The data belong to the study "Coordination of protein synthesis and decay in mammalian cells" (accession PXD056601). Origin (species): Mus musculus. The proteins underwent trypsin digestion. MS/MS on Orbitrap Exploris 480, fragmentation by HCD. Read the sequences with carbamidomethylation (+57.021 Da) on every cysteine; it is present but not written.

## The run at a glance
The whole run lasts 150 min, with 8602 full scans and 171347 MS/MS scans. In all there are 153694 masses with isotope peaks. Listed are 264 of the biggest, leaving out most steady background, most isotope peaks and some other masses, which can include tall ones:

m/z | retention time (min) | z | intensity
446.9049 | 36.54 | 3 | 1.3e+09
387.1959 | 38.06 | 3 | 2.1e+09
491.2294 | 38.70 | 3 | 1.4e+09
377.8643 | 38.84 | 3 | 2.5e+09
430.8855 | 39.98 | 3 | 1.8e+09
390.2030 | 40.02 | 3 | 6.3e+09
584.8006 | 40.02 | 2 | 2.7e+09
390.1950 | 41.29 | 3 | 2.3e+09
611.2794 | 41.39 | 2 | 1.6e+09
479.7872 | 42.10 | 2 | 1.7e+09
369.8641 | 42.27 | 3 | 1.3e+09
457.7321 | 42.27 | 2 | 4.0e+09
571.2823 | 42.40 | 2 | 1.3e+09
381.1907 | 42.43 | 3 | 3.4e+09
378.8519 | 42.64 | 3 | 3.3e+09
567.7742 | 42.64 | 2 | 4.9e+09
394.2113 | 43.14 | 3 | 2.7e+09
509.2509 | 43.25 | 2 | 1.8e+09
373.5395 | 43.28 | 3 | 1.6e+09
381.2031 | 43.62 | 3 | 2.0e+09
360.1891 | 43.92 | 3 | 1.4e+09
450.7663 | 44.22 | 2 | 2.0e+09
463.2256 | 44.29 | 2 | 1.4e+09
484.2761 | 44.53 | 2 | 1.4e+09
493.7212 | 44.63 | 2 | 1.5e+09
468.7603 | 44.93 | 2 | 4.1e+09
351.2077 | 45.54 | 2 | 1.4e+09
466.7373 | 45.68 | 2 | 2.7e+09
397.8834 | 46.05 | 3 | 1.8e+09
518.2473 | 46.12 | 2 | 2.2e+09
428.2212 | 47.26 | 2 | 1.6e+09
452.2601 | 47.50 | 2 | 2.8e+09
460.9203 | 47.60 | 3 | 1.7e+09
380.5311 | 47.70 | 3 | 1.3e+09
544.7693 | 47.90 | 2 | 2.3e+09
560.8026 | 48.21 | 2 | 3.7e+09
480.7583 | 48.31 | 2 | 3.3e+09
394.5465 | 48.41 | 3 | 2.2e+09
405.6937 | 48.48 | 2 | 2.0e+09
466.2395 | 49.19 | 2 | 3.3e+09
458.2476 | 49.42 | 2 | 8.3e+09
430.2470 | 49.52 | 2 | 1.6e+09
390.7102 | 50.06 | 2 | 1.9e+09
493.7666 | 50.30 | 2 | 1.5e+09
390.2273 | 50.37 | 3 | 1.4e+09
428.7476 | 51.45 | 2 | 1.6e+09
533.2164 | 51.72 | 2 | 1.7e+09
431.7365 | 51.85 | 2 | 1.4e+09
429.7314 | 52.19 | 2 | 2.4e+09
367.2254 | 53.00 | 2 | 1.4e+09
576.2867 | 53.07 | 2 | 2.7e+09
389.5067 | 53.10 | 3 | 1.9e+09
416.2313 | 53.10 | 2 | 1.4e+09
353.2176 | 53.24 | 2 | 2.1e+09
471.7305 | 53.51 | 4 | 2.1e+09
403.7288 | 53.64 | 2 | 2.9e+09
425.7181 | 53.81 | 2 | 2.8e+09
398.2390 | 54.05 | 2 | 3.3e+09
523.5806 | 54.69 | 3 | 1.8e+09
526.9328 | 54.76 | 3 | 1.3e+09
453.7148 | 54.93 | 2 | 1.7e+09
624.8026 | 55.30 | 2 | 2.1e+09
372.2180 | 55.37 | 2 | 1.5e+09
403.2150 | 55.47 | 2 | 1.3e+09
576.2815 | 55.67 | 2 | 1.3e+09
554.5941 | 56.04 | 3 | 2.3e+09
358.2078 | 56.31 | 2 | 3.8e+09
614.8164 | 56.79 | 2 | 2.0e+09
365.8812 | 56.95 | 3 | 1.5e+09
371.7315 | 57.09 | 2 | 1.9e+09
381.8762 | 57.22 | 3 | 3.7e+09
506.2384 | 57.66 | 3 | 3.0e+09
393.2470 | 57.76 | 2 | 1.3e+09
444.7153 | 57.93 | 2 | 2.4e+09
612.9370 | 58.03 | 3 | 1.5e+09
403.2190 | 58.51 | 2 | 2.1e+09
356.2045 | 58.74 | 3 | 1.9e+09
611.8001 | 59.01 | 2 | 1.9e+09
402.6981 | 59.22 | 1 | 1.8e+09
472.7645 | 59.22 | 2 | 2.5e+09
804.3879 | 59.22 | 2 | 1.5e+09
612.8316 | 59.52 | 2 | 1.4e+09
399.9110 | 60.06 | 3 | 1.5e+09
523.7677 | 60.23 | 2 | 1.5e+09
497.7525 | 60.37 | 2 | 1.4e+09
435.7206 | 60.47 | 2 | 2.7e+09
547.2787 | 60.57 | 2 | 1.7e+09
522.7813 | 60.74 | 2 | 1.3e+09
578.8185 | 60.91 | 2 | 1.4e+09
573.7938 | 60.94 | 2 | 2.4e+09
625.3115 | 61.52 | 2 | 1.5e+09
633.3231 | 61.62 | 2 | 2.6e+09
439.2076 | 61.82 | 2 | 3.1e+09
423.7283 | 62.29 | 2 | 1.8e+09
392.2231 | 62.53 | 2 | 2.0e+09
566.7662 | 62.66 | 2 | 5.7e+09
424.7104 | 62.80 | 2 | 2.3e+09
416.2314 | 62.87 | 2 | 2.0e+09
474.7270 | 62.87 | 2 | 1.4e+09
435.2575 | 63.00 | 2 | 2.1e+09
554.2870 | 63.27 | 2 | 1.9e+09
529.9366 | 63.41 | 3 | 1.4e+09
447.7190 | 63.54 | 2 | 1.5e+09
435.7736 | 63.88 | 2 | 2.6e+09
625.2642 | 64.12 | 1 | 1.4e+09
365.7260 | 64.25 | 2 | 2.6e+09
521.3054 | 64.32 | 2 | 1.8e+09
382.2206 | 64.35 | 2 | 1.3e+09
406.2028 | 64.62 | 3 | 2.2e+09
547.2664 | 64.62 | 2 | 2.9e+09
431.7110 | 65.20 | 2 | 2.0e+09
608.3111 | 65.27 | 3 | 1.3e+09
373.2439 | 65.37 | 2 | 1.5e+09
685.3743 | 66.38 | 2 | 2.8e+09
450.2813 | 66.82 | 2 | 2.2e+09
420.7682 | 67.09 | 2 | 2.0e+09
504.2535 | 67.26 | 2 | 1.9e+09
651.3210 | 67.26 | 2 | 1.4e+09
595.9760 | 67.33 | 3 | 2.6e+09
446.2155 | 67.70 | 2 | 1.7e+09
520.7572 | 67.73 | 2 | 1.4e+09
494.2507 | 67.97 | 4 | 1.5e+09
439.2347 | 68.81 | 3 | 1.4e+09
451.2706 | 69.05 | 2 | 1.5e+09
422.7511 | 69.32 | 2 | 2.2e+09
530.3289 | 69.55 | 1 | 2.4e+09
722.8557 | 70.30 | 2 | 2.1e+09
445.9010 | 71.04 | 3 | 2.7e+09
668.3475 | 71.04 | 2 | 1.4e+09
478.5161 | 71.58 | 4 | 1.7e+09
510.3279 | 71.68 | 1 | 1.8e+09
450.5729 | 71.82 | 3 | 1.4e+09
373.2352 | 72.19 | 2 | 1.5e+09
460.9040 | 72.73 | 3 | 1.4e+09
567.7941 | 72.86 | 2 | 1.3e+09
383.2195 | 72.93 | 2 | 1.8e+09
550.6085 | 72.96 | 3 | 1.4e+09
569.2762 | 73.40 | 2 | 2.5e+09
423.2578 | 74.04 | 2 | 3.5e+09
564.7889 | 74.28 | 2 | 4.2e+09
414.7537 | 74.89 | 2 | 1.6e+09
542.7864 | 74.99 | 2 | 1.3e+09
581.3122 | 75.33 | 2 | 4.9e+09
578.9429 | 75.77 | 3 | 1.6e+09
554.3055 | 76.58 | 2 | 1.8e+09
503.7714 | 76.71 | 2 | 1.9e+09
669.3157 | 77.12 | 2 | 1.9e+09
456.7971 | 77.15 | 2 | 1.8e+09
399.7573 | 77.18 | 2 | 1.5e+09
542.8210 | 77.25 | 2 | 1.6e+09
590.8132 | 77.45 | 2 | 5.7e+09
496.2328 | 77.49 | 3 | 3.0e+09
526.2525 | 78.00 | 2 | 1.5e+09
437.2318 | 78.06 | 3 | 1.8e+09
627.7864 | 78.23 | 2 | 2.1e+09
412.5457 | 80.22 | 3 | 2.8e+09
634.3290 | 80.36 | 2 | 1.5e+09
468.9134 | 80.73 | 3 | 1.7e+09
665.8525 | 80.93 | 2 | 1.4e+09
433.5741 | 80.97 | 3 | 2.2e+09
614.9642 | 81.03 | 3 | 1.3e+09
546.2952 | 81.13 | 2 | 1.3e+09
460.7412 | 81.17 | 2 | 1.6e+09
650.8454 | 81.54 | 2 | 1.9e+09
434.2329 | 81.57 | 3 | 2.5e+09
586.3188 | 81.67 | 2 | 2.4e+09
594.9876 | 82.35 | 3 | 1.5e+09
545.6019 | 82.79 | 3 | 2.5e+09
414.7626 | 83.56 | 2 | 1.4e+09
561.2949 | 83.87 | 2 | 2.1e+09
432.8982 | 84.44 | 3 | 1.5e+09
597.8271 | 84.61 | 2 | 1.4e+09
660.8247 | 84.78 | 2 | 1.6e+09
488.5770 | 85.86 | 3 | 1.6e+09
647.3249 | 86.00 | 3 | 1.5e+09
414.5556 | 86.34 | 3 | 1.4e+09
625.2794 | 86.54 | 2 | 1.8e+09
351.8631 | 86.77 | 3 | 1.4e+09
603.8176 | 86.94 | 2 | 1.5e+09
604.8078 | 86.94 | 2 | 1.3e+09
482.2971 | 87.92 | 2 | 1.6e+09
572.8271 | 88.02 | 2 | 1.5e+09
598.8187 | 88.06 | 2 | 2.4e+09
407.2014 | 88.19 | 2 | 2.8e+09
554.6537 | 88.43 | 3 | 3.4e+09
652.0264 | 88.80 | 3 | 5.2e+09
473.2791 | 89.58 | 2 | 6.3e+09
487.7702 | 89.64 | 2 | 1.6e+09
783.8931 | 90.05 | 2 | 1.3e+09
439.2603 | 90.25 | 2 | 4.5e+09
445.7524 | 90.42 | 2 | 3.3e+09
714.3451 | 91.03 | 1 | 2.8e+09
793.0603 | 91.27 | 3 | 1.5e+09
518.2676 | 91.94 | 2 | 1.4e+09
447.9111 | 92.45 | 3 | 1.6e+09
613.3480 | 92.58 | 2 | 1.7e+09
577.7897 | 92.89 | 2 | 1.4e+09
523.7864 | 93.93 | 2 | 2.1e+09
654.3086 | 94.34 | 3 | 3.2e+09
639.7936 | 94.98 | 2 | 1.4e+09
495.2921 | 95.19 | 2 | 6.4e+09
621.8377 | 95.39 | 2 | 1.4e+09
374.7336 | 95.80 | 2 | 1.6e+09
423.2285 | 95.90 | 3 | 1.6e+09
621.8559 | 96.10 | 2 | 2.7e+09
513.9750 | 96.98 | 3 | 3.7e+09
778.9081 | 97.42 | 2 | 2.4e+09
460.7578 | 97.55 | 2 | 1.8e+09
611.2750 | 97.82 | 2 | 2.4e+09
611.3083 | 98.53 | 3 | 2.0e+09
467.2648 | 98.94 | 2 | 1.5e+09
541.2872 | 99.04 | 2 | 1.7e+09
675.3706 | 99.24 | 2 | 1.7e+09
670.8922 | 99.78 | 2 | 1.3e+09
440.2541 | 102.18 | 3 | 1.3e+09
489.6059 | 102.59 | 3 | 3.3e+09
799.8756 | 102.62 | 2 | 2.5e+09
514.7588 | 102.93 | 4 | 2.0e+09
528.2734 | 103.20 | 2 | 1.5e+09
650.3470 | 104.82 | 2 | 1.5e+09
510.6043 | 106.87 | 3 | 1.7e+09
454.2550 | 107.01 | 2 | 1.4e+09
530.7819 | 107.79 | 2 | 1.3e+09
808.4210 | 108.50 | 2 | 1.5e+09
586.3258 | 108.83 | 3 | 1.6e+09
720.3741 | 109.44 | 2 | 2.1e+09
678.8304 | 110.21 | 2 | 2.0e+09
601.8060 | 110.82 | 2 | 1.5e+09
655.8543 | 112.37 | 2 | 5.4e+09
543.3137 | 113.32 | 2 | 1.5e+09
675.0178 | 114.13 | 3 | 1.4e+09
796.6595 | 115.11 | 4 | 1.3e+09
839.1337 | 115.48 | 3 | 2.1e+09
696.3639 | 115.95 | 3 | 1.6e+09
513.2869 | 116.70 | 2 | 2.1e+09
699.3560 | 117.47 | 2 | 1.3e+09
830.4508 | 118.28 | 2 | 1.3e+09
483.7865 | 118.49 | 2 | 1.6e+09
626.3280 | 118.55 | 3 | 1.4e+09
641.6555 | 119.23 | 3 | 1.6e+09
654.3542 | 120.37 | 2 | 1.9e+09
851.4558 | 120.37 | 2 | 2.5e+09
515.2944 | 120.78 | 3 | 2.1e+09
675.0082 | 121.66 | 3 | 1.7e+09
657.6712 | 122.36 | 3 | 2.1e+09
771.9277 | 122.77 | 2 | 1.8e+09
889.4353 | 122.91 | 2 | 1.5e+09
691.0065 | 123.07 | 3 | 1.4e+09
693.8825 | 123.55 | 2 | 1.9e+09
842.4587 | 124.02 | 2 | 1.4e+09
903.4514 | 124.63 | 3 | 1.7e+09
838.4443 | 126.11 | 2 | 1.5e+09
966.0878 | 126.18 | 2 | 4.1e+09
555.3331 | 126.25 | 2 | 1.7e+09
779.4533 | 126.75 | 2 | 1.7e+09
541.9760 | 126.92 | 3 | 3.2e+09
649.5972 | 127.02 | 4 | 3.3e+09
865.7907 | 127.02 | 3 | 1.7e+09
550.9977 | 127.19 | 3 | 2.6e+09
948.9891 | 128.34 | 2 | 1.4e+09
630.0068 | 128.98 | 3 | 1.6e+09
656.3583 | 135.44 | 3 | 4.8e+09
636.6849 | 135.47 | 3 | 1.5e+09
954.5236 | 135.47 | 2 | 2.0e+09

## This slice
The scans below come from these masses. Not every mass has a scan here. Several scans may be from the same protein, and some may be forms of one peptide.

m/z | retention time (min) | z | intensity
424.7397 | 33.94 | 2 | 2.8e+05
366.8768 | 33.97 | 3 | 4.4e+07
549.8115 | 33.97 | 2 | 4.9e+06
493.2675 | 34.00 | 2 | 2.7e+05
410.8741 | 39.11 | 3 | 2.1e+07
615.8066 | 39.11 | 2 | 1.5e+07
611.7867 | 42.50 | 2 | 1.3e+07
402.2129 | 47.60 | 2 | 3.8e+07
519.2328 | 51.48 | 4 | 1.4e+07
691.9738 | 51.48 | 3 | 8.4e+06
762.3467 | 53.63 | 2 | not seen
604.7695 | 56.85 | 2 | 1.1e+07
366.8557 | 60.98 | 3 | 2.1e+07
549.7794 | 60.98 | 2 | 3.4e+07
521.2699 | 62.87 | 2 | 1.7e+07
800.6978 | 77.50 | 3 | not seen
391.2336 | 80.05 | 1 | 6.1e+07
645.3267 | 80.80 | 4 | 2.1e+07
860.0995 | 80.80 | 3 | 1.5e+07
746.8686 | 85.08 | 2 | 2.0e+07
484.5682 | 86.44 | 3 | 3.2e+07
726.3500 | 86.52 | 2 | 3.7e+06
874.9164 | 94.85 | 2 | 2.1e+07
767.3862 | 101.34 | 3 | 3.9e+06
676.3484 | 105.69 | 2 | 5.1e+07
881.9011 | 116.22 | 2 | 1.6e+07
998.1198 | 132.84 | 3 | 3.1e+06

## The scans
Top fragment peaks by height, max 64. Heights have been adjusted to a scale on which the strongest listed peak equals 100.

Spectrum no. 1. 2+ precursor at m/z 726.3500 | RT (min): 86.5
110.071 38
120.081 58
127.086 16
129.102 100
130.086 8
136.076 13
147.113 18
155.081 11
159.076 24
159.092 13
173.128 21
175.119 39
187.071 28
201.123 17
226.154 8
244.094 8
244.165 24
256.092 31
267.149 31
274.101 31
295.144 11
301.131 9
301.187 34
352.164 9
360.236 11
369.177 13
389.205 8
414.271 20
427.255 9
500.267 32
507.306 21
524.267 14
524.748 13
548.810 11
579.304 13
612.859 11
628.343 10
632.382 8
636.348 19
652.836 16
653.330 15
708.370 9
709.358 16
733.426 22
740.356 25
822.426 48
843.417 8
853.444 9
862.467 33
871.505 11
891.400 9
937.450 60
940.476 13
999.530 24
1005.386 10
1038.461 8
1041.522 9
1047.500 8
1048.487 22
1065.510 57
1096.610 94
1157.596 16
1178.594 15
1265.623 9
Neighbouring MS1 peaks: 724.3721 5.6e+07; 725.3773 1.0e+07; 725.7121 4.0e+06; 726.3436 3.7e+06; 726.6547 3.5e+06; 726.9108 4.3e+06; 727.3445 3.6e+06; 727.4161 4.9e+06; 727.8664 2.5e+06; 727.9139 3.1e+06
Assignments:
immonium F 120.08
a2 159.08
immonium W 159.09
y1 175.12
b2 187.07
b3-H2O 256.09
b3 274.10
y3 360.24
b4-H2O 369.18
y4 507.31
y8-NH3²⁺ 524.75
y5 636.35
y6 822.43
y7 937.45
y8-H2O 1047.50
y8-NH3 1048.49
y8 1065.51
y9 1178.59
y10 1265.62
First choice: DASLQDWEFGKR
Conf.: firm
Alternatives: nothing close
Protein: 182 kDa tankyrase-1-binding protein (Tnks1bp1, P58871)

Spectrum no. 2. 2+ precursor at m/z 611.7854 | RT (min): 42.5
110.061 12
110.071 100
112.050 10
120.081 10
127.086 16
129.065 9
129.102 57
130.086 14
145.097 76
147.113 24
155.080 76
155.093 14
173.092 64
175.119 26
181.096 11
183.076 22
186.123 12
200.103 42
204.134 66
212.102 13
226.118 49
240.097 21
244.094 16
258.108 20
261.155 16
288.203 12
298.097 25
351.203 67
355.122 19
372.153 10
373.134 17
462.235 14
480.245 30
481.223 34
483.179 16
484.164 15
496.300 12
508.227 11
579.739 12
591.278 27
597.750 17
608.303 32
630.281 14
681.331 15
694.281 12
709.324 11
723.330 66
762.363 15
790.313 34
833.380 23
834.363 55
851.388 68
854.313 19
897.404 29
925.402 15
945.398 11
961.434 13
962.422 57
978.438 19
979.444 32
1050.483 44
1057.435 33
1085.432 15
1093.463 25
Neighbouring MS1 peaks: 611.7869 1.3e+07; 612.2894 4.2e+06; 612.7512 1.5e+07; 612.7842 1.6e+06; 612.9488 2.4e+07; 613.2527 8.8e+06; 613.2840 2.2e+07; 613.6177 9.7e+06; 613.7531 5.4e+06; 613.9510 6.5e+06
Assignments:
immonium F 120.08
y1-H2O 129.10
y1-NH3 130.09
a2 145.10
y1 147.11
b2-H2O 155.08
b2 173.09
y2-H2O 186.12
internal AQ 200.10
y2 204.13
b3-H2O 226.12
internal QE-H2O 240.10
internal QD 244.09
internal QE 258.11
y3 351.20
internal DQE-H2O 355.12
internal QQD 372.15
internal DQE 373.13
y4-H2O 462.24
y4 480.25
y8-H2O²⁺ 481.22
y5-NH3 591.28
y5 608.30
y6 723.33
y7-H2O 833.38
y7-NH3 834.36
y7 851.39
y8-H2O 961.43
y8-NH3 962.42
y8 979.44
y9 1050.48
First choice: ATAQQDQEFGK
Conf.: firm
Alternatives: nothing close
Protein: 182 kDa tankyrase-1-binding protein (Tnks1bp1, P58871) (or a close relative)

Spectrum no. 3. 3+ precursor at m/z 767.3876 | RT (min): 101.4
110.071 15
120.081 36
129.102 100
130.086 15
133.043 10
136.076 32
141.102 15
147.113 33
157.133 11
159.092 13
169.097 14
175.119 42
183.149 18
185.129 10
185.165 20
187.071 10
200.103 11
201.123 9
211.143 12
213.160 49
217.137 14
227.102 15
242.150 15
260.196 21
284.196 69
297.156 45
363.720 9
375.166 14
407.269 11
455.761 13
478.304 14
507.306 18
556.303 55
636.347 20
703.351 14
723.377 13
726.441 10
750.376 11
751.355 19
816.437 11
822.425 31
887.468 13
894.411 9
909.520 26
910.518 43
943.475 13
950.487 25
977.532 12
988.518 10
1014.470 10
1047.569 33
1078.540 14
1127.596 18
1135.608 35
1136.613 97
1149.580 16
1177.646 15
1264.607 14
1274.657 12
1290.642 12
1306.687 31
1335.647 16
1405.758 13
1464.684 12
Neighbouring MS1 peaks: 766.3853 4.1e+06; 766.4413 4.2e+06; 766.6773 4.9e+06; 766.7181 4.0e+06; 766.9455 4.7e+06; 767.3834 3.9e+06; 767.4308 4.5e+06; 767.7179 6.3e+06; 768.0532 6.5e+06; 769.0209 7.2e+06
Assignments:
immonium F 120.08
a2 141.10
immonium W 159.09
b2 169.10
y1 175.12
internal LGA 242.15
b3 297.16
y4 507.31
y5 636.35
b8 723.38
y6 822.43
y7 950.49
y8 1078.54
y9 1149.58
y10 1264.61
y11 1335.65
y12 1464.68
First choice: PAQLGAQGLEADAQQWEFGKR
Conf.: firm
Alternatives: nothing close
Protein: 182 kDa tankyrase-1-binding protein (Tnks1bp1, P58871)

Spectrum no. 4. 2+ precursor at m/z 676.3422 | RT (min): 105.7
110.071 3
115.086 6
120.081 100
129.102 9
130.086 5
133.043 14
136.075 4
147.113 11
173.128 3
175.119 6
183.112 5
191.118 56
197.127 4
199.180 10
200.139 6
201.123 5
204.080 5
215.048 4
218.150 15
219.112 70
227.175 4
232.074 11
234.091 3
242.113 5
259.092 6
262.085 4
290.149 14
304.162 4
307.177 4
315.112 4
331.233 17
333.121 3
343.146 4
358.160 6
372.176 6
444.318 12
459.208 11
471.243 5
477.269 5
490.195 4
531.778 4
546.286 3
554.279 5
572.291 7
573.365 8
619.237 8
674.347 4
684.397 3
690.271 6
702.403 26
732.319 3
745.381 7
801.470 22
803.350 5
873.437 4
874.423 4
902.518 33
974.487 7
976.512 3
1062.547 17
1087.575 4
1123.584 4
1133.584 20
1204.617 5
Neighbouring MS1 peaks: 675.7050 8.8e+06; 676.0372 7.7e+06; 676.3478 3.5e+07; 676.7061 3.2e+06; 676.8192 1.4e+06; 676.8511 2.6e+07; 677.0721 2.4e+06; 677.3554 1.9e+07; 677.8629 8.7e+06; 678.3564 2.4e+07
Assignments:
immonium F 120.08
y1-H2O 129.10
y1-NH3 130.09
immonium C(cam) 133.04
y1 147.11
a2 191.12
y2-H2O 200.14
y2-NH3 201.12
internal AC-CO 204.08
y2 218.15
b2 219.11
internal AC 232.07
internal CT-CO 234.09
internal EE 259.09
internal CT 262.09
b3 290.15
internal ACT-H2O 315.11
y3 331.23
internal ACT 333.12
internal VEE 358.16
internal EEI 372.18
y4 444.32
internal TVEE 459.21
internal VEEI 471.24
internal CTVE 490.20
y9²⁺ 531.78
y5 573.37
y6-H2O 684.40
y6 702.40
y7 801.47
y8 902.52
y9 1062.55
y10 1133.58
y11 1204.62
First choice: FAACTVEEILAK
Conf.: good
Alternatives: nothing close
Protein: 182 kDa tankyrase-1-binding protein (Tnks1bp1, P58871)
Probable co-eluting peptide: IIGAVDQIQLTQAQLEER (3+, m/z 675.70): y1 175.12, b2 227.18, y2 304.16, y4 546.29, y5 674.35, y6 745.38, y7 873.44, y8 974.49, y9 1087.58

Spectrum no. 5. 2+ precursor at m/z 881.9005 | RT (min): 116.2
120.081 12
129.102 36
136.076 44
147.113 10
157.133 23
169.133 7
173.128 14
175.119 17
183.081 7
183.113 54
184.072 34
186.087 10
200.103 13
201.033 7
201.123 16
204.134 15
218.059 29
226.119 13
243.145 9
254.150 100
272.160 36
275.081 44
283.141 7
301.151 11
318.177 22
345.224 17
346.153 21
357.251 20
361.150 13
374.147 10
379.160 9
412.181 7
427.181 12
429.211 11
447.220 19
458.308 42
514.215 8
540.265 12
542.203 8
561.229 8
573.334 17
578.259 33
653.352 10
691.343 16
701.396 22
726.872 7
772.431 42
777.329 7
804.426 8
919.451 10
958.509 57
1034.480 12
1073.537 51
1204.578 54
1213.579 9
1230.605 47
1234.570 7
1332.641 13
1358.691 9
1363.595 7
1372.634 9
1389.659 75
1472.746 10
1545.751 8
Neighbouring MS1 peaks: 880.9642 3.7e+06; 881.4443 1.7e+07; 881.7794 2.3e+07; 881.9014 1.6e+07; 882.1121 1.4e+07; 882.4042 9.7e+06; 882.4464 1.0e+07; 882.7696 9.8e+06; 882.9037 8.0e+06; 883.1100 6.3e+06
Assignments:
y1 175.12
b2 218.06
b3 275.08
y3 345.22
a4 346.15
b4 374.15
y4 458.31
b6-NH3 542.20
y5 573.33
y6 701.40
y7 772.43
y8 958.51
y9 1073.54
y10 1204.58
y11 1332.64
y12-NH3 1372.63
y12 1389.66
y14 1545.75
First choice: GCGVGQMDWAQDLGLR
Conf.: firm
Alternatives: nothing close
Protein: 182 kDa tankyrase-1-binding protein (Tnks1bp1, P58871)

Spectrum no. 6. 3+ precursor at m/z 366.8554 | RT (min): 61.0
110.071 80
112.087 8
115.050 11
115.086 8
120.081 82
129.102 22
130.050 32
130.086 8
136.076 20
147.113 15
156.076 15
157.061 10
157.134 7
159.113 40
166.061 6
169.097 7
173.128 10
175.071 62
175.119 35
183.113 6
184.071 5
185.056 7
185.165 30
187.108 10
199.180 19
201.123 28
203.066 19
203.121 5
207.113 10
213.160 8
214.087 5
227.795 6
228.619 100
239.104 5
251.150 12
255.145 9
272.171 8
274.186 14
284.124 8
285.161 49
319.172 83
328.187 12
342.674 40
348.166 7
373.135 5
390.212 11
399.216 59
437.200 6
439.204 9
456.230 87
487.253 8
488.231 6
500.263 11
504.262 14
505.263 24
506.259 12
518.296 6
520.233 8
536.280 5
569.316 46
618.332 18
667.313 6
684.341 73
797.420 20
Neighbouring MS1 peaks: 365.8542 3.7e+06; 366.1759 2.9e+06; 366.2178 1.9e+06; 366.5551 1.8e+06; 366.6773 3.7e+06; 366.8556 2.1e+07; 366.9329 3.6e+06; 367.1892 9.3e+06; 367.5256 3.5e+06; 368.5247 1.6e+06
Assignments:
immonium H 110.07
immonium R-NH3 112.09
internal SV-CO 159.11
internal SV-H2O 169.10
a2 175.07
y1 175.12
b2-H2O 185.06
internal VL-CO 185.17
internal SV 187.11
b2 203.07
internal VL 213.16
y4²⁺ 228.62
internal IH 251.15
b3-H2O 284.12
y5²⁺ 285.16
y3 319.17
internal VLD 328.19
y6²⁺ 342.67
y7-H2O²⁺ 390.21
y7²⁺ 399.22
y4-NH3 439.20
y4 456.23
y5 569.32
y6-NH3 667.31
y6 684.34
y7 797.42
First choice: DSVLDIHGSR
Conf.: firm
Alternatives: nothing close
Protein: 182 kDa tankyrase-1-binding protein (Tnks1bp1, P58871)

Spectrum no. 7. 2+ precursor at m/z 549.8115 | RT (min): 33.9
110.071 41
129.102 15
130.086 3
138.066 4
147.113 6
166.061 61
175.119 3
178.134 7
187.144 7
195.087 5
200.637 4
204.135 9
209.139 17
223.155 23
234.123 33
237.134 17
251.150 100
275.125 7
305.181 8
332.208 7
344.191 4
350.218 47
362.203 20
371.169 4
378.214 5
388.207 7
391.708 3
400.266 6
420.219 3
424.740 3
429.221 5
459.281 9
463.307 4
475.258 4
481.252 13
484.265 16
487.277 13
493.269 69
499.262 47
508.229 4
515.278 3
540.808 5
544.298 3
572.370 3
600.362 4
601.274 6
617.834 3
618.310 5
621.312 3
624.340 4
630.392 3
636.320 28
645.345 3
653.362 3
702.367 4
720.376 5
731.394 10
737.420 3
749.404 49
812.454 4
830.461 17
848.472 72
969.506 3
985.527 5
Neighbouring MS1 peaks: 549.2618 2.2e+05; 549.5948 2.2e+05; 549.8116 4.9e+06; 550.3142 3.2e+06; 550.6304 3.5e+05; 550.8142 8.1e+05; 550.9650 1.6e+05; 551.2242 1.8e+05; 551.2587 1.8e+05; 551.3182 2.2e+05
Assignments:
immonium H 110.07
y1-H2O 129.10
y1-NH3 130.09
y1 147.11
internal HG 195.09
y2 204.14
internal HV-CO 209.14
a2 223.16
internal HV 237.13
b2 251.15
internal HH 275.13
y3 305.18
b3-H2O 332.21
y4-H2O 344.19
b3 350.22
y4 362.20
internal LHH 388.21
y8²⁺ 424.74
b4 463.31
y5-H2O 481.25
y9-H2O²⁺ 484.27
internal HVLH 487.28
y9²⁺ 493.27
y5 499.26
precursor-H2O²⁺ 540.81
a5 572.37
b5 600.36
y6-H2O 618.31
y6 636.32
y7-H2O 731.39
b6 737.42
y7 749.40
y8-H2O 830.46
y8 848.47
y9 985.53
First choice: IHVLHHGTGK
Conf.: firm
Alternatives: nothing close
Protein: Ubiquitin carboxyl-terminal hydrolase 39 (Usp39, Q3TIX9)

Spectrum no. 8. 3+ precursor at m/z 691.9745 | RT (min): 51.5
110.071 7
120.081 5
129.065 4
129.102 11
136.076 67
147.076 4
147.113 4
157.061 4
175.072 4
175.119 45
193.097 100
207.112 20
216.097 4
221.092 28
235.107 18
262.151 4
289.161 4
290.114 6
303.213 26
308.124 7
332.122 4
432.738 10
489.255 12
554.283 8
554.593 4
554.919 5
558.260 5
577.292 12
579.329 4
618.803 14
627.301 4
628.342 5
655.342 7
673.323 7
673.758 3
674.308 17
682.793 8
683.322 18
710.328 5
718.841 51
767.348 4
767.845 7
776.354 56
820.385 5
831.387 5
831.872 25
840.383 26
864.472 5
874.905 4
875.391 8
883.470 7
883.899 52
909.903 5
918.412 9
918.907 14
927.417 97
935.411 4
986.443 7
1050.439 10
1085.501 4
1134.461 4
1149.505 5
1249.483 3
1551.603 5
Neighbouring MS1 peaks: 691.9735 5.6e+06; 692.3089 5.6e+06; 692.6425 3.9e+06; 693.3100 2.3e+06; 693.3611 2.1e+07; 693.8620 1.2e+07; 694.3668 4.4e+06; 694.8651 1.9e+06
Assignments:
immonium F 120.08
immonium Y 136.08
internal SS-CO 147.08
internal SS-H2O 157.06
internal SS 175.07
y1 175.12
a2 193.10
internal SQ 216.10
b2 221.09
b3-H2O 290.11
y2 303.21
b3 308.12
y6²⁺ 432.74
y8²⁺ 554.28
y4 579.33
y9²⁺ 618.80
y10²⁺ 683.32
y11-NH3²⁺ 710.33
y11²⁺ 718.84
y12-H2O²⁺ 767.35
y12-NH3²⁺ 767.85
y12²⁺ 776.35
y13-NH3²⁺ 831.87
y13²⁺ 840.38
y6 864.47
y14-NH3²⁺ 875.39
y14²⁺ 883.90
y15-H2O²⁺ 918.41
y15-NH3²⁺ 918.91
y15²⁺ 927.42
First choice: GYSSQDAEEQDREFEKR
Conf.: firm
Alternatives: nothing close
Protein: 182 kDa tankyrase-1-binding protein (Tnks1bp1, P58871)

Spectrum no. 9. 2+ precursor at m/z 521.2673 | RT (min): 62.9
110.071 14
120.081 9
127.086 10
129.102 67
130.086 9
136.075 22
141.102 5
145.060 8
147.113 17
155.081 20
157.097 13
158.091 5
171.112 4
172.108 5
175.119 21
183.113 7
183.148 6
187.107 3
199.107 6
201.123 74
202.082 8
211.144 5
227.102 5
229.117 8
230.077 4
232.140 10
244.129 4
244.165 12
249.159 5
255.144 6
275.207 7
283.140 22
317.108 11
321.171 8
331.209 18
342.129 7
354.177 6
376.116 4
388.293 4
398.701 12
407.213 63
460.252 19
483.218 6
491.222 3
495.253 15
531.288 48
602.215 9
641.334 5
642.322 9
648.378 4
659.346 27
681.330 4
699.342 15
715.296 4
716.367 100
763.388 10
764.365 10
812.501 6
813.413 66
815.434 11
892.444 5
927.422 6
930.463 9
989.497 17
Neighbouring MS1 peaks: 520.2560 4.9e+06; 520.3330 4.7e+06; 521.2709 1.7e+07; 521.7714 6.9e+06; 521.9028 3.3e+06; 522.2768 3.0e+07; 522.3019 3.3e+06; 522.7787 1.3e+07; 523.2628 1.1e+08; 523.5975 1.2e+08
Assignments:
internal PG-CO 127.09
internal PG 155.08
y1-NH3 158.09
y1 175.12
internal LP-CO 183.15
a2 201.12
internal LP 211.14
b2 229.12
y2 232.14
internal PGQ 283.14
y6-H2O²⁺ 321.17
y3 331.21
internal PGQA 354.18
y8-NH3²⁺ 398.70
y8²⁺ 407.21
y4 460.25
internal PGQAE 483.22
y5 531.29
y6-H2O 641.33
y6-NH3 642.32
y6 659.35
y7-NH3 699.34
y7 716.37
y8 813.41
First choice: DLPGQAEVGR
Conf.: firm
Alternatives: nothing close
Protein: 182 kDa tankyrase-1-binding protein (Tnks1bp1, P58871)
Probable co-eluting peptide: VGVSGGDPEDMEIKK (3+, m/z 520.92): y1 147.11, b2 157.10, y2 275.21, y3 388.29, y5 648.38, y7 892.44, y8 989.50

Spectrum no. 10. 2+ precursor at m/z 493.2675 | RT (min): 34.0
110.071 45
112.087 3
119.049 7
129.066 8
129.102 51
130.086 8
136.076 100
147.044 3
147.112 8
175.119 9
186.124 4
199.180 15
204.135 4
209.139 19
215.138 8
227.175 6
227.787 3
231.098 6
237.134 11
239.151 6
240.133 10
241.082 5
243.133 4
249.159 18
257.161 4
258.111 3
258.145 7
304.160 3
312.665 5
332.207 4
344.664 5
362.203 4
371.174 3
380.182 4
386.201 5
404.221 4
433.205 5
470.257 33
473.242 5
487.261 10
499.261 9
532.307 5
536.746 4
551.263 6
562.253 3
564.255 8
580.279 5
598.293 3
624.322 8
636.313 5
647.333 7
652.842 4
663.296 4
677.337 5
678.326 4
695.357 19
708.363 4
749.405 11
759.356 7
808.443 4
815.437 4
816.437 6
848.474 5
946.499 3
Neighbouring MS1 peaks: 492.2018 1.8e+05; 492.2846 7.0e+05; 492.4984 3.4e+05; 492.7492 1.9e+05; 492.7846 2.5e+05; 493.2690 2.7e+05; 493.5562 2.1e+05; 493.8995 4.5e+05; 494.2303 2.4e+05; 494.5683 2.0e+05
Relative to scan 7, this peptide measures about 113.09 Da lighter. Recurring here: scan 7's y1, y2, y4, y5, y6, y7 and y8. Shifted by that mass: scan 7's b3 to 237.13 (b2 here).
Assignments:
immonium H 110.07
y1-H2O 129.10
y1-NH3 130.09
y1 147.11
y2-H2O 186.12
y2 204.14
a2 209.14
b2 237.13
b3-H2O 332.21
y4 362.20
y5 499.26
y6 636.31
y7 749.41
y8 848.47
First choice: HVLHHGTGK
Conf.: firm
Alternatives: nothing close
Protein: Ubiquitin carboxyl-terminal hydrolase 39 (Usp39, Q3TIX9)

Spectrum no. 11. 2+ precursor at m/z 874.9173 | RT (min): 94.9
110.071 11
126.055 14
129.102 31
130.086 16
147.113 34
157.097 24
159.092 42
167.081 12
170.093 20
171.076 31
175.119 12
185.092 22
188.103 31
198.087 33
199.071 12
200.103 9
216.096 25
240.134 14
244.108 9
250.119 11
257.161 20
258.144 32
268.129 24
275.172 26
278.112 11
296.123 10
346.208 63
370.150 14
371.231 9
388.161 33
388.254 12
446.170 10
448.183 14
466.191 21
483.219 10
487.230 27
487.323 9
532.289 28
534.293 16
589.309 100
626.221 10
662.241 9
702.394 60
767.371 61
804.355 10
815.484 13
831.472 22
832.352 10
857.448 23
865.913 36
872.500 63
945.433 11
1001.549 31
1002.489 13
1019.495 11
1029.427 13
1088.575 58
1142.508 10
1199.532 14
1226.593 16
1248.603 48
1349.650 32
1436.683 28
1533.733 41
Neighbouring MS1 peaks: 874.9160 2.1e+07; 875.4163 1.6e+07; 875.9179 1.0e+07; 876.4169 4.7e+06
Assignments:
y1-H2O 129.10
y1-NH3 130.09
y1 147.11
internal SP-CO 157.10
immonium W 159.09
internal SP-H2O 167.08
internal SP 185.09
a2 188.10
b2-H2O 198.09
b2-NH3 199.07
internal AQ 200.10
b2 216.10
internal GW 244.11
y2-H2O 257.16
y2-NH3 258.14
y2 275.17
b3-NH3 296.12
y3 346.21
internal PSTC 446.17
b5-H2O 483.22
y4 532.29
y5 589.31
internal PSTCSE 662.24
y6 702.39
y14²⁺ 767.37
y7 815.48
precursor-H2O²⁺ 865.91
y8 872.50
y9 1001.55
b10-H2O 1029.43
y10 1088.58
b11-H2O 1142.51
b12-H2O 1199.53
y11 1248.60
y12 1349.65
y13 1436.68
y14 1533.73
First choice: QSPSTCSEGLLGWAQK
Conf.: firm
Alternatives: nothing close
Protein: 182 kDa tankyrase-1-binding protein (Tnks1bp1, P58871)

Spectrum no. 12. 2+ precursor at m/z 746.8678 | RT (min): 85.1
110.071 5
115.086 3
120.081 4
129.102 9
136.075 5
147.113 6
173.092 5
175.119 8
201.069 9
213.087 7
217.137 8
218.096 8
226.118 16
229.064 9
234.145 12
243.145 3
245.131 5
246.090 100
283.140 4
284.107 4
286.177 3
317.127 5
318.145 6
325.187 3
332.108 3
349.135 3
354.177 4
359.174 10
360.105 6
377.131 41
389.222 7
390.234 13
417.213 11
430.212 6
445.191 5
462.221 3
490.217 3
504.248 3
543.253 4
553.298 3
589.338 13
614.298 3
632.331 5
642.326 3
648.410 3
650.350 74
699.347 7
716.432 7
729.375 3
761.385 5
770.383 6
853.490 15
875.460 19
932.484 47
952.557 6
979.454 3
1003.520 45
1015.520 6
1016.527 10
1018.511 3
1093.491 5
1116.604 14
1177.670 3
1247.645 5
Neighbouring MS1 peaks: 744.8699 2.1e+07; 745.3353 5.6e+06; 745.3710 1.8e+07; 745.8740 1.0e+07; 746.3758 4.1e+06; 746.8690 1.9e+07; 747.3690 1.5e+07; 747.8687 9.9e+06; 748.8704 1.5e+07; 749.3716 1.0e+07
Assignments:
y1-H2O 129.10
immonium Y 136.08
y1 147.11
internal ML-CO 217.14
a2 218.10
internal PQ 226.12
b2-NH3 229.06
y2 234.15
internal ML 245.13
b2 246.09
internal GPQ 283.14
internal PYG 318.15
a3 349.14
internal AGPQ 354.18
internal NML 359.17
b3-NH3 360.11
b3 377.13
y4 390.23
internal PYGV 417.21
internal NMLA 430.21
a4 462.22
b4 490.22
internal PYGVS 504.25
internal PQPYG 543.25
y5 553.30
internal PQPYGV 642.33
y6 650.35
y7-NH3 761.39
y8 875.46
y9 932.48
y10 1003.52
y11 1116.60
y12 1247.65
First choice: MNMLAGPQPYGVSK
Conf.: firm
Alternatives: nothing close
Protein: 182 kDa tankyrase-1-binding protein (Tnks1bp1, P58871)

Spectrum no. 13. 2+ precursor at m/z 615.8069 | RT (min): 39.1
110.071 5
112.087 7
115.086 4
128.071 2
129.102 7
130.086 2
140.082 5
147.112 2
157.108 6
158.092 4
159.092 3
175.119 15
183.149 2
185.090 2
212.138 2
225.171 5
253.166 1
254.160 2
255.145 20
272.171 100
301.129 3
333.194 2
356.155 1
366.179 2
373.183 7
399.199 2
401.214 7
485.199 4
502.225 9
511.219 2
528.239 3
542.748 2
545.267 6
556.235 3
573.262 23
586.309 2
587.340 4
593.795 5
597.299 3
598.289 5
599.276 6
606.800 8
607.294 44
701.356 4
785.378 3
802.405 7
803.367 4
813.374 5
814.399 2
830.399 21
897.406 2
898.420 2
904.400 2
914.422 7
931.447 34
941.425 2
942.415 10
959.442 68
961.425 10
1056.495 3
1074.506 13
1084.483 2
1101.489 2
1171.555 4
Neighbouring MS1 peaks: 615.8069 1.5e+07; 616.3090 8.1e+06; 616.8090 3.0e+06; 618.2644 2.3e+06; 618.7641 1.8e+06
Assignments:
immonium R-NH3 112.09
y1-H2O 157.11
y1-NH3 158.09
y1 175.12
b2-NH3 253.17
y2-H2O 254.16
y2-NH3 255.15
y2 272.17
y3 401.21
b6-NH3 597.30
y5-H2O 599.28
precursor-H2O²⁺ 606.80
precursor-NH3²⁺ 607.29
b7 701.36
a8 802.41
b8-NH3 813.37
b8 830.40
y8 904.40
a9 931.45
b9-H2O 941.43
b9-NH3 942.42
b9 959.44
y9 961.43
b10 1056.50
y10 1074.51
First choice: RLGTGESEEPR
Conf.: firm
Alternatives: nothing close
Protein: 182 kDa tankyrase-1-binding protein (Tnks1bp1, P58871)

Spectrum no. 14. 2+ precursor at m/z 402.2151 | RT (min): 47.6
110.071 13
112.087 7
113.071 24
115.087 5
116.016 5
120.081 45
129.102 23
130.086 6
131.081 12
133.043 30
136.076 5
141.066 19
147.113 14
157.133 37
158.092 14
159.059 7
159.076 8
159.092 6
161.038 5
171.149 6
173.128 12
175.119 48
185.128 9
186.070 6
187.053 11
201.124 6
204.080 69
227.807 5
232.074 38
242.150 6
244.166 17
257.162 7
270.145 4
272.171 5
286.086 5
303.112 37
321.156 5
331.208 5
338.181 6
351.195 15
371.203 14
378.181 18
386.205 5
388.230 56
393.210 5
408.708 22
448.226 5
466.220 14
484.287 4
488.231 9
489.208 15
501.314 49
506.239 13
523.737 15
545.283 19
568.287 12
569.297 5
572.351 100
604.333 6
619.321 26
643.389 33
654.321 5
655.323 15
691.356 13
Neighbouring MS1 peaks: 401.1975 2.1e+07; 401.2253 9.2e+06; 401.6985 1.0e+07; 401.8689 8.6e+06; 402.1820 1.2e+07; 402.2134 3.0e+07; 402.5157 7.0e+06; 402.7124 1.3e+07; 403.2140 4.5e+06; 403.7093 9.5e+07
Assignments:
immonium R-NH3 112.09
a1 133.04
internal AL-CO 157.13
y1-NH3 158.09
y1 175.12
internal AL 185.13
a2 204.08
b2 232.07
internal ALG 242.15
y2-NH3 257.16
b3 303.11
y3 331.21
y4-NH3 371.20
y4 388.23
precursor-H2O²⁺ 393.21
y5-NH3 484.29
y5 501.31
y6 572.35
y7 643.39
First choice: CAALGGVR
Conf.: good
Alternatives: nothing close
Protein: 182 kDa tankyrase-1-binding protein (Tnks1bp1, P58871)

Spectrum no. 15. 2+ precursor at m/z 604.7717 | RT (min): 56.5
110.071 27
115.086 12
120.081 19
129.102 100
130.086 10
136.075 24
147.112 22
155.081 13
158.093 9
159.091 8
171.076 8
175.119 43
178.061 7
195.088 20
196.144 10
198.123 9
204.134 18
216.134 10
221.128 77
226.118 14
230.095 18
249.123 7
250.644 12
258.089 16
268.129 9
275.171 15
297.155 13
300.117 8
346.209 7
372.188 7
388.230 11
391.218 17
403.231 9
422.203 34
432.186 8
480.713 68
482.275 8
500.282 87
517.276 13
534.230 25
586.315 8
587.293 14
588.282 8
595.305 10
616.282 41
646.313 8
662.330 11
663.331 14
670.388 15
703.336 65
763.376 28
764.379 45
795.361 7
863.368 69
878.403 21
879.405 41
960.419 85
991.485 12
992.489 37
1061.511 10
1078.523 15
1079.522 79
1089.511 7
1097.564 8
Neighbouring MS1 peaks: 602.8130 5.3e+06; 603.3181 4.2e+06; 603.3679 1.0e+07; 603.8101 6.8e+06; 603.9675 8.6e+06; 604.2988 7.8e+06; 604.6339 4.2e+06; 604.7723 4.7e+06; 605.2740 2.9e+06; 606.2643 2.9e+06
Assignments:
immonium F 120.08
y1-NH3 158.09
y1 175.12
a2 221.13
b2 249.12
y4 388.23
y8²⁺ 432.19
y9²⁺ 480.71
y5 517.28
y6 646.31
y7 703.34
y8 863.37
y9 960.42
First choice: TFPCGEEAAAR
Conf.: firm
Alternatives: nothing close
Protein: 182 kDa tankyrase-1-binding protein (Tnks1bp1, P58871)

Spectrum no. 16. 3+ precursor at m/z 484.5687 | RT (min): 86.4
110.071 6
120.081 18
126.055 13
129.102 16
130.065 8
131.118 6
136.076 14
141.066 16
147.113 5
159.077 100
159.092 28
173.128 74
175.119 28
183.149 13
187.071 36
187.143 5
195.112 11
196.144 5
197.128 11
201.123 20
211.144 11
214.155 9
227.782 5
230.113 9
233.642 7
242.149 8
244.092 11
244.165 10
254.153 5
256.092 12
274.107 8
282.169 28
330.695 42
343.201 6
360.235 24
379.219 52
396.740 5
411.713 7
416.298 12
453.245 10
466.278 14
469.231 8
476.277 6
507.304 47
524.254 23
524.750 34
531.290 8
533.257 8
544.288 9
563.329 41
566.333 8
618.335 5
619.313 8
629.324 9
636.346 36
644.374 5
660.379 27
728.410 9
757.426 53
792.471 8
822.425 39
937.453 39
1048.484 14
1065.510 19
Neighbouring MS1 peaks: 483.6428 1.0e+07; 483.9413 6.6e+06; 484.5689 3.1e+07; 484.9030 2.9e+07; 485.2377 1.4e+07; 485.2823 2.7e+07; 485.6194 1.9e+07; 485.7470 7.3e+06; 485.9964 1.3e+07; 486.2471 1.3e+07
The same neutral mass as scan 1, at another charge and at about the same time. Shared peaks include that scan's b2, y1, y3, y4, y5, y6, y7 and y8.
Assignments:
immonium F 120.08
a2 159.08
immonium W 159.09
internal SL-CO 173.13
y1 175.12
b2 187.07
internal SL 201.12
internal LQ-CO 214.16
internal LQ 242.15
internal QD 244.09
y4²⁺ 254.15
b3-H2O 256.09
y3 360.24
y6²⁺ 411.71
y7²⁺ 469.23
y4 507.30
y8-H2O²⁺ 524.25
y8-NH3²⁺ 524.75
y8²⁺ 533.26
y5-H2O 618.34
y5-NH3 619.31
y5 636.35
y6 822.43
y7 937.45
y8-NH3 1048.48
y8 1065.51
First choice: DASLQDWEFGKR
Conf.: firm
Alternatives: nothing close
Protein: 182 kDa tankyrase-1-binding protein (Tnks1bp1, P58871)

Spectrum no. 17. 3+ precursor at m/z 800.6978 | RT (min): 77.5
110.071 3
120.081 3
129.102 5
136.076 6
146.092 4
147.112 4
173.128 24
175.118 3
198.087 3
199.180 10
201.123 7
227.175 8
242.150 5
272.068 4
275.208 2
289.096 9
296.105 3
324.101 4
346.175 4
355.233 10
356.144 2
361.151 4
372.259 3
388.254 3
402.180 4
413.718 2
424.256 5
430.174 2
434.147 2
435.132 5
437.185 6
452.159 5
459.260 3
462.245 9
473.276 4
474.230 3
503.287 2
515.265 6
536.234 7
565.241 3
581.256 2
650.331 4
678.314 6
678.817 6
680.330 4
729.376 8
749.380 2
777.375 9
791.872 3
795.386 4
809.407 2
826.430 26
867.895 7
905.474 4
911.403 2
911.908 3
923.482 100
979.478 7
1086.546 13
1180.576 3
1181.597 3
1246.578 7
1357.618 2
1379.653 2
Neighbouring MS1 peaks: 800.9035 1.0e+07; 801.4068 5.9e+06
Assignments:
immonium F 120.08
y1-H2O 129.10
y1 147.11
a2 173.13
b2 201.12
y2 275.21
y6 809.41
y14²⁺ 867.90
y15²⁺ 911.40
y15²⁺ iso1 911.91
y11 1379.65
First choice: SLSSGFSPEEAQQQDEEFEKK
Conf.: good
Alternatives: nothing close
Protein: 182 kDa tankyrase-1-binding protein (Tnks1bp1, P58871)
Probable co-eluting peptide: LLQCYPPPEDAAVK (2+, m/z 800.90): b2 227.18, b3 355.23, y4 388.25, b4 515.27, y7 729.38, y8 826.43, y9 923.48, y10 1086.55, y11 1246.58

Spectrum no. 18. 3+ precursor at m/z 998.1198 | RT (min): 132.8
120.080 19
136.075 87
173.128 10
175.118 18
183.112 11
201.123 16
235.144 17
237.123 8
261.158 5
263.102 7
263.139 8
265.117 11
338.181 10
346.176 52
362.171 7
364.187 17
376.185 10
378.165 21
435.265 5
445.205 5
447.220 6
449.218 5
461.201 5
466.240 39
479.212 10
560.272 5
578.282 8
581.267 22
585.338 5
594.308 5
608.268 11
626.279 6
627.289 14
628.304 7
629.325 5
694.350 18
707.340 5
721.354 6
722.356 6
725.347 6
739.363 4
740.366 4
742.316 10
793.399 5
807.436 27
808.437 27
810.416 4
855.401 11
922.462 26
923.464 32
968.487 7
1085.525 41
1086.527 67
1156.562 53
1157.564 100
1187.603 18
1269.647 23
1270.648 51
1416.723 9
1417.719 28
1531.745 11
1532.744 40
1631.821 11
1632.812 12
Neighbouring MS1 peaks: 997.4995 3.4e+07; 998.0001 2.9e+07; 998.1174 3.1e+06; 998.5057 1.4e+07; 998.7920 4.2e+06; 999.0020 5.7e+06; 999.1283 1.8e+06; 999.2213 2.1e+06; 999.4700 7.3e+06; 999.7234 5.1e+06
Assignments:
immonium F 120.08
immonium Y 136.08
y1 175.12
y2 338.18
y5 627.29
b6 628.30
y6 742.32
y7 855.40
y8 968.49
First choice: GLLPSCPSEDFSFIEDTEILDSAMYR
Conf.: good
Alternatives: nothing close
Protein: 182 kDa tankyrase-1-binding protein (Tnks1bp1, P58871)
Probable co-eluting peptide: VTYVDFLAYDILDQYR (2+, m/z 997.50): b2 201.12, b3 364.19, y3 466.24, b5 578.28, y4 581.27, y5 694.35, b6 725.35, y6 807.44, y7 922.46, y8 1085.53, y9 1156.56, y10 1269.65, y12 1531.75

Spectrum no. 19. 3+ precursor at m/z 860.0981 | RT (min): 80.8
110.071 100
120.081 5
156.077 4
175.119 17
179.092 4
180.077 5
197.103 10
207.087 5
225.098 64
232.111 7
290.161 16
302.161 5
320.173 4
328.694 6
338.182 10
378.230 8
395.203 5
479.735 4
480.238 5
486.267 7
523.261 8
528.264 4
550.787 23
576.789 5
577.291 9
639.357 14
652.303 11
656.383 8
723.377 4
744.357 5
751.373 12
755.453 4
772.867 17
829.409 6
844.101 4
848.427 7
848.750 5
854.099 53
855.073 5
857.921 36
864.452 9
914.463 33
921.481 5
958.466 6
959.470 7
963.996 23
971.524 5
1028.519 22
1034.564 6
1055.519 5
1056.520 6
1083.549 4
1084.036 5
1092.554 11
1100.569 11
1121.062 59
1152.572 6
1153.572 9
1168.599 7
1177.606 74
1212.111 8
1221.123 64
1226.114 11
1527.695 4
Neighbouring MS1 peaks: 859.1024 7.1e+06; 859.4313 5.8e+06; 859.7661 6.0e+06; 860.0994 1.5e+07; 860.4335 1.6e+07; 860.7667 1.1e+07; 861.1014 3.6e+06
Assignments:
immonium H 110.07
y1 175.12
a2 197.10
b2-H2O 207.09
b2 225.10
b3-H2O 320.17
y5²⁺ 328.69
b3 338.18
y6²⁺ 378.23
b4 395.20
y8²⁺ 486.27
b5 523.26
y9²⁺ 550.79
y5-NH3 639.36
b6 652.30
y5 656.38
a7 723.38
y13²⁺ 744.36
b7 751.37
y6 755.45
y14²⁺ 772.87
y15²⁺ 829.41
precursor-H2O³⁺ 854.10
y16²⁺ 857.92
b8 864.45
y17²⁺ 914.46
b9 921.48
y18²⁺ 964.00
y8 971.52
y19²⁺ 1028.52
b10 1034.56
y9-NH3 1083.55
y20-NH3²⁺ 1084.04
y20²⁺ 1092.55
y9 1100.57
y21²⁺ 1121.06
y22-H2O²⁺ 1168.60
y22²⁺ 1177.61
y23-H2O²⁺ 1212.11
y23²⁺ 1221.12
y14-NH3 1527.70
First choice: HSLGQEVIGIGGSQDESEVPVRER
Conf.: firm
Alternatives: nothing close
Protein: 182 kDa tankyrase-1-binding protein (Tnks1bp1, P58871)

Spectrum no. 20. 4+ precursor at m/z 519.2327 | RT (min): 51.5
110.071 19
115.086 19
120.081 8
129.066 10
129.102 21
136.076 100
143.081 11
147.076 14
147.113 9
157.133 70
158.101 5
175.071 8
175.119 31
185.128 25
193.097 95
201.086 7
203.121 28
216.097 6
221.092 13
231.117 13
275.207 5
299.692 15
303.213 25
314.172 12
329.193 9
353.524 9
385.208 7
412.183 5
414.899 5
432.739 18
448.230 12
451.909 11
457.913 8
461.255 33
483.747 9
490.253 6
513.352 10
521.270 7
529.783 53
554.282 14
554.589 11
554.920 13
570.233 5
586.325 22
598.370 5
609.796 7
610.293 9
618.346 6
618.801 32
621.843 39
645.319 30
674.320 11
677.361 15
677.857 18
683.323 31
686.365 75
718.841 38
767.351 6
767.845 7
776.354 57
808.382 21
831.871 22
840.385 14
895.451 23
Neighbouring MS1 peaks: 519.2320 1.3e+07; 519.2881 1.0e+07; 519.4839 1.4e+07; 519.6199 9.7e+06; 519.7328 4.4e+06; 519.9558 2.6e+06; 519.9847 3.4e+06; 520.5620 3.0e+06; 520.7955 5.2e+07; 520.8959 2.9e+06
Same neutral mass as scan 8, at another charge and at about the same time. Recurring here: that scan's y2, y6²⁺, y8²⁺, y9²⁺, y10²⁺, y11²⁺, y12²⁺ and y13²⁺.
Assignments:
immonium F 120.08
immonium Y 136.08
internal SS-CO 147.08
internal SS 175.07
y1 175.12
a2 193.10
internal AE 201.09
internal SQ 216.10
b2 221.09
y2 303.21
y6²⁺ 432.74
y7²⁺ 490.25
y8²⁺ 554.28
y9-H2O²⁺ 609.80
y9-NH3²⁺ 610.29
y9²⁺ 618.80
y10-H2O²⁺ 674.32
y10²⁺ 683.32
y11²⁺ 718.84
y12-H2O²⁺ 767.35
y12-NH3²⁺ 767.85
y12²⁺ 776.35
y13-NH3²⁺ 831.87
y13²⁺ 840.39
First choice: GYSSQDAEEQDREFEKR
Conf.: firm
Alternatives: nothing close
Protein: 182 kDa tankyrase-1-binding protein (Tnks1bp1, P58871)

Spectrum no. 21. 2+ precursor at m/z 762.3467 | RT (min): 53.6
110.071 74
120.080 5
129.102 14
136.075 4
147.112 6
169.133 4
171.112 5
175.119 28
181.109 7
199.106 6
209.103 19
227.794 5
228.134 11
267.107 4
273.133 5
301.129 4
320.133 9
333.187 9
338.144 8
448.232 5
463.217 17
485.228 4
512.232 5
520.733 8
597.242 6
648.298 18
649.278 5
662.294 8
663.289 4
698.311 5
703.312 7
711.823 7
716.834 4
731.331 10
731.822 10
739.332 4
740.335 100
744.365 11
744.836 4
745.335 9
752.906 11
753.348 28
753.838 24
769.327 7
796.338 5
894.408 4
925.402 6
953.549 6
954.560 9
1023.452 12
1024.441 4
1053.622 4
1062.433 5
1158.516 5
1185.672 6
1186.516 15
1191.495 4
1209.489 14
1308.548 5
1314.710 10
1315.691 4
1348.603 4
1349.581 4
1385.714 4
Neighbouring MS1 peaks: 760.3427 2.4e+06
Assignments:
immonium F 120.08
a2 171.11
y1 175.12
b2 199.11
y3 333.19
y7²⁺ 463.22
y8²⁺ 520.73
y11²⁺ 663.29
y12-NH3²⁺ 703.31
y12²⁺ 711.82
precursor-H2O²⁺ 753.35
precursor-NH3²⁺ 753.84
y6 769.33
b10 1191.50
y10-NH3 1209.49
y11-NH3 1308.55
b12 1349.58
First choice: TPVGEDRFCEASR
Conf.: firm
Alternatives: nothing close
Protein: 182 kDa tankyrase-1-binding protein (Tnks1bp1, P58871)

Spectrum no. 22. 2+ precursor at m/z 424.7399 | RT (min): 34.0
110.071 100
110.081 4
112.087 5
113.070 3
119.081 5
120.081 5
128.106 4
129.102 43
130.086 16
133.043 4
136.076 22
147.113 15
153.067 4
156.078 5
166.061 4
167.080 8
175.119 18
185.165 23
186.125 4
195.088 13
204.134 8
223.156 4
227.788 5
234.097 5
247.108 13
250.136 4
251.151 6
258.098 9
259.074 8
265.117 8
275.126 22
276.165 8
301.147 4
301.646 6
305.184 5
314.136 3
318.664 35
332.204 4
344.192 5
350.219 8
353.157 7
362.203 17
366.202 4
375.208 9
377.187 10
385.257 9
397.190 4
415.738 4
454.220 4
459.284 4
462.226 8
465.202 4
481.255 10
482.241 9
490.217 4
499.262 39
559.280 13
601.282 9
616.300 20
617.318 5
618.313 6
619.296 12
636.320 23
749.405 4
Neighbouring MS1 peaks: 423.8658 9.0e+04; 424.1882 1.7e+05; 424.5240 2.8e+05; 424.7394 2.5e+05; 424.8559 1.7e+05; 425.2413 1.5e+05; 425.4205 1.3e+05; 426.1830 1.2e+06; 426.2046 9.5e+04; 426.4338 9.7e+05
Relative to scan 10, the neutral mass is about 137.06 Da lighter. The peaks in common include that scan's y1, y2, y4, y5, y6 and y7.
Assignments:
immonium H 110.07
y1-H2O 129.10
y1-NH3 130.09
y1 147.11
a2 185.17
y2-H2O 186.13
internal HG 195.09
y2 204.13
internal LH-CO 223.16
y5²⁺ 250.14
internal LH 251.15
internal HH 275.13
y3 305.18
y6²⁺ 318.66
b3-H2O 332.20
y4-H2O 344.19
b3 350.22
internal HGTG 353.16
y4 362.20
y7-H2O²⁺ 366.20
y7²⁺ 375.21
precursor-H2O²⁺ 415.74
y5-H2O 481.26
y5 499.26
y6-H2O 618.31
y6-NH3 619.30
y6 636.32
y7 749.41
First choice: VLHHGTGK
Conf.: firm
Alternatives: nothing close
Protein: Ubiquitin carboxyl-terminal hydrolase 39 (Usp39, Q3TIX9)

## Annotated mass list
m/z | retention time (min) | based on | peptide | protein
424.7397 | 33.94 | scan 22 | VLHHGTGK | Usp39
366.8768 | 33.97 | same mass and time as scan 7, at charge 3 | IHVLHHGTGK | Usp39
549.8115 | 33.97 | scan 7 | IHVLHHGTGK | Usp39
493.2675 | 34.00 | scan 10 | HVLHHGTGK | Usp39
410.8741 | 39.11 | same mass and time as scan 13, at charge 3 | RLGTGESEEPR | Tnks1bp1
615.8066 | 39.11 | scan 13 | RLGTGESEEPR | Tnks1bp1
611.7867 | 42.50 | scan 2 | ATAQQDQEFGK | Tnks1bp1 (or a close relative)
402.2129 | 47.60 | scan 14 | CAALGGVR | Tnks1bp1
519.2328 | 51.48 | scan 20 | GYSSQDAEEQDREFEKR | Tnks1bp1
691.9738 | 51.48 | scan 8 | GYSSQDAEEQDREFEKR | Tnks1bp1
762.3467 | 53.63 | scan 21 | TPVGEDRFCEASR | Tnks1bp1
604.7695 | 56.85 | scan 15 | TFPCGEEAAAR | Tnks1bp1
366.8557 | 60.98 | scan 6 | DSVLDIHGSR | Tnks1bp1
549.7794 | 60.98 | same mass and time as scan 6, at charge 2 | DSVLDIHGSR | Tnks1bp1
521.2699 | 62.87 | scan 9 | DLPGQAEVGR | Tnks1bp1
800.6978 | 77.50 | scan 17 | SLSSGFSPEEAQQQDEEFEKK | Tnks1bp1
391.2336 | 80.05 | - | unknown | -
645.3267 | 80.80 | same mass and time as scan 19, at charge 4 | HSLGQEVIGIGGSQDESEVPVRER | Tnks1bp1
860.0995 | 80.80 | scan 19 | HSLGQEVIGIGGSQDESEVPVRER | Tnks1bp1
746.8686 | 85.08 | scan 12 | MNMLAGPQPYGVSK | Tnks1bp1
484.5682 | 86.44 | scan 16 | DASLQDWEFGKR | Tnks1bp1
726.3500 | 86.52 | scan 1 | DASLQDWEFGKR | Tnks1bp1
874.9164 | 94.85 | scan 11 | QSPSTCSEGLLGWAQK | Tnks1bp1
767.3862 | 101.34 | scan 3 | PAQLGAQGLEADAQQWEFGKR | Tnks1bp1
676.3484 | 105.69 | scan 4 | FAACTVEEILAK | Tnks1bp1
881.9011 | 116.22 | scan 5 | GCGVGQMDWAQDLGLR | Tnks1bp1
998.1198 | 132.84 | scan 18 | GLLPSCPSEDFSFIEDTEILDSAMYR | Tnks1bp1

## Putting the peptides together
- Scans 1, 2, 3, 4, 5, 6, 8, 9, 11, 12, 13, 14, 15, 16, 17, 18, 19, 20 and 21: 17 peptides of 182 kDa tankyrase-1-binding protein (Tnks1bp1, P58871). These scans cover residues 81-94, 136-143, 156-167, 403-413, 712-727, 795-818, 823-843, 874-885, 909-946, 974-1007, 1201-1211, 1230-1239, 1326-1341 and 1538-1563 of its 1720 residues. 1 of the peptides could also come from a close relative.
- Scans 7, 10 and 22: 3 peptides of Ubiquitin carboxyl-terminal hydrolase 39 (Usp39, Q3TIX9). These scans cover residues 515-524 of its 564 residues.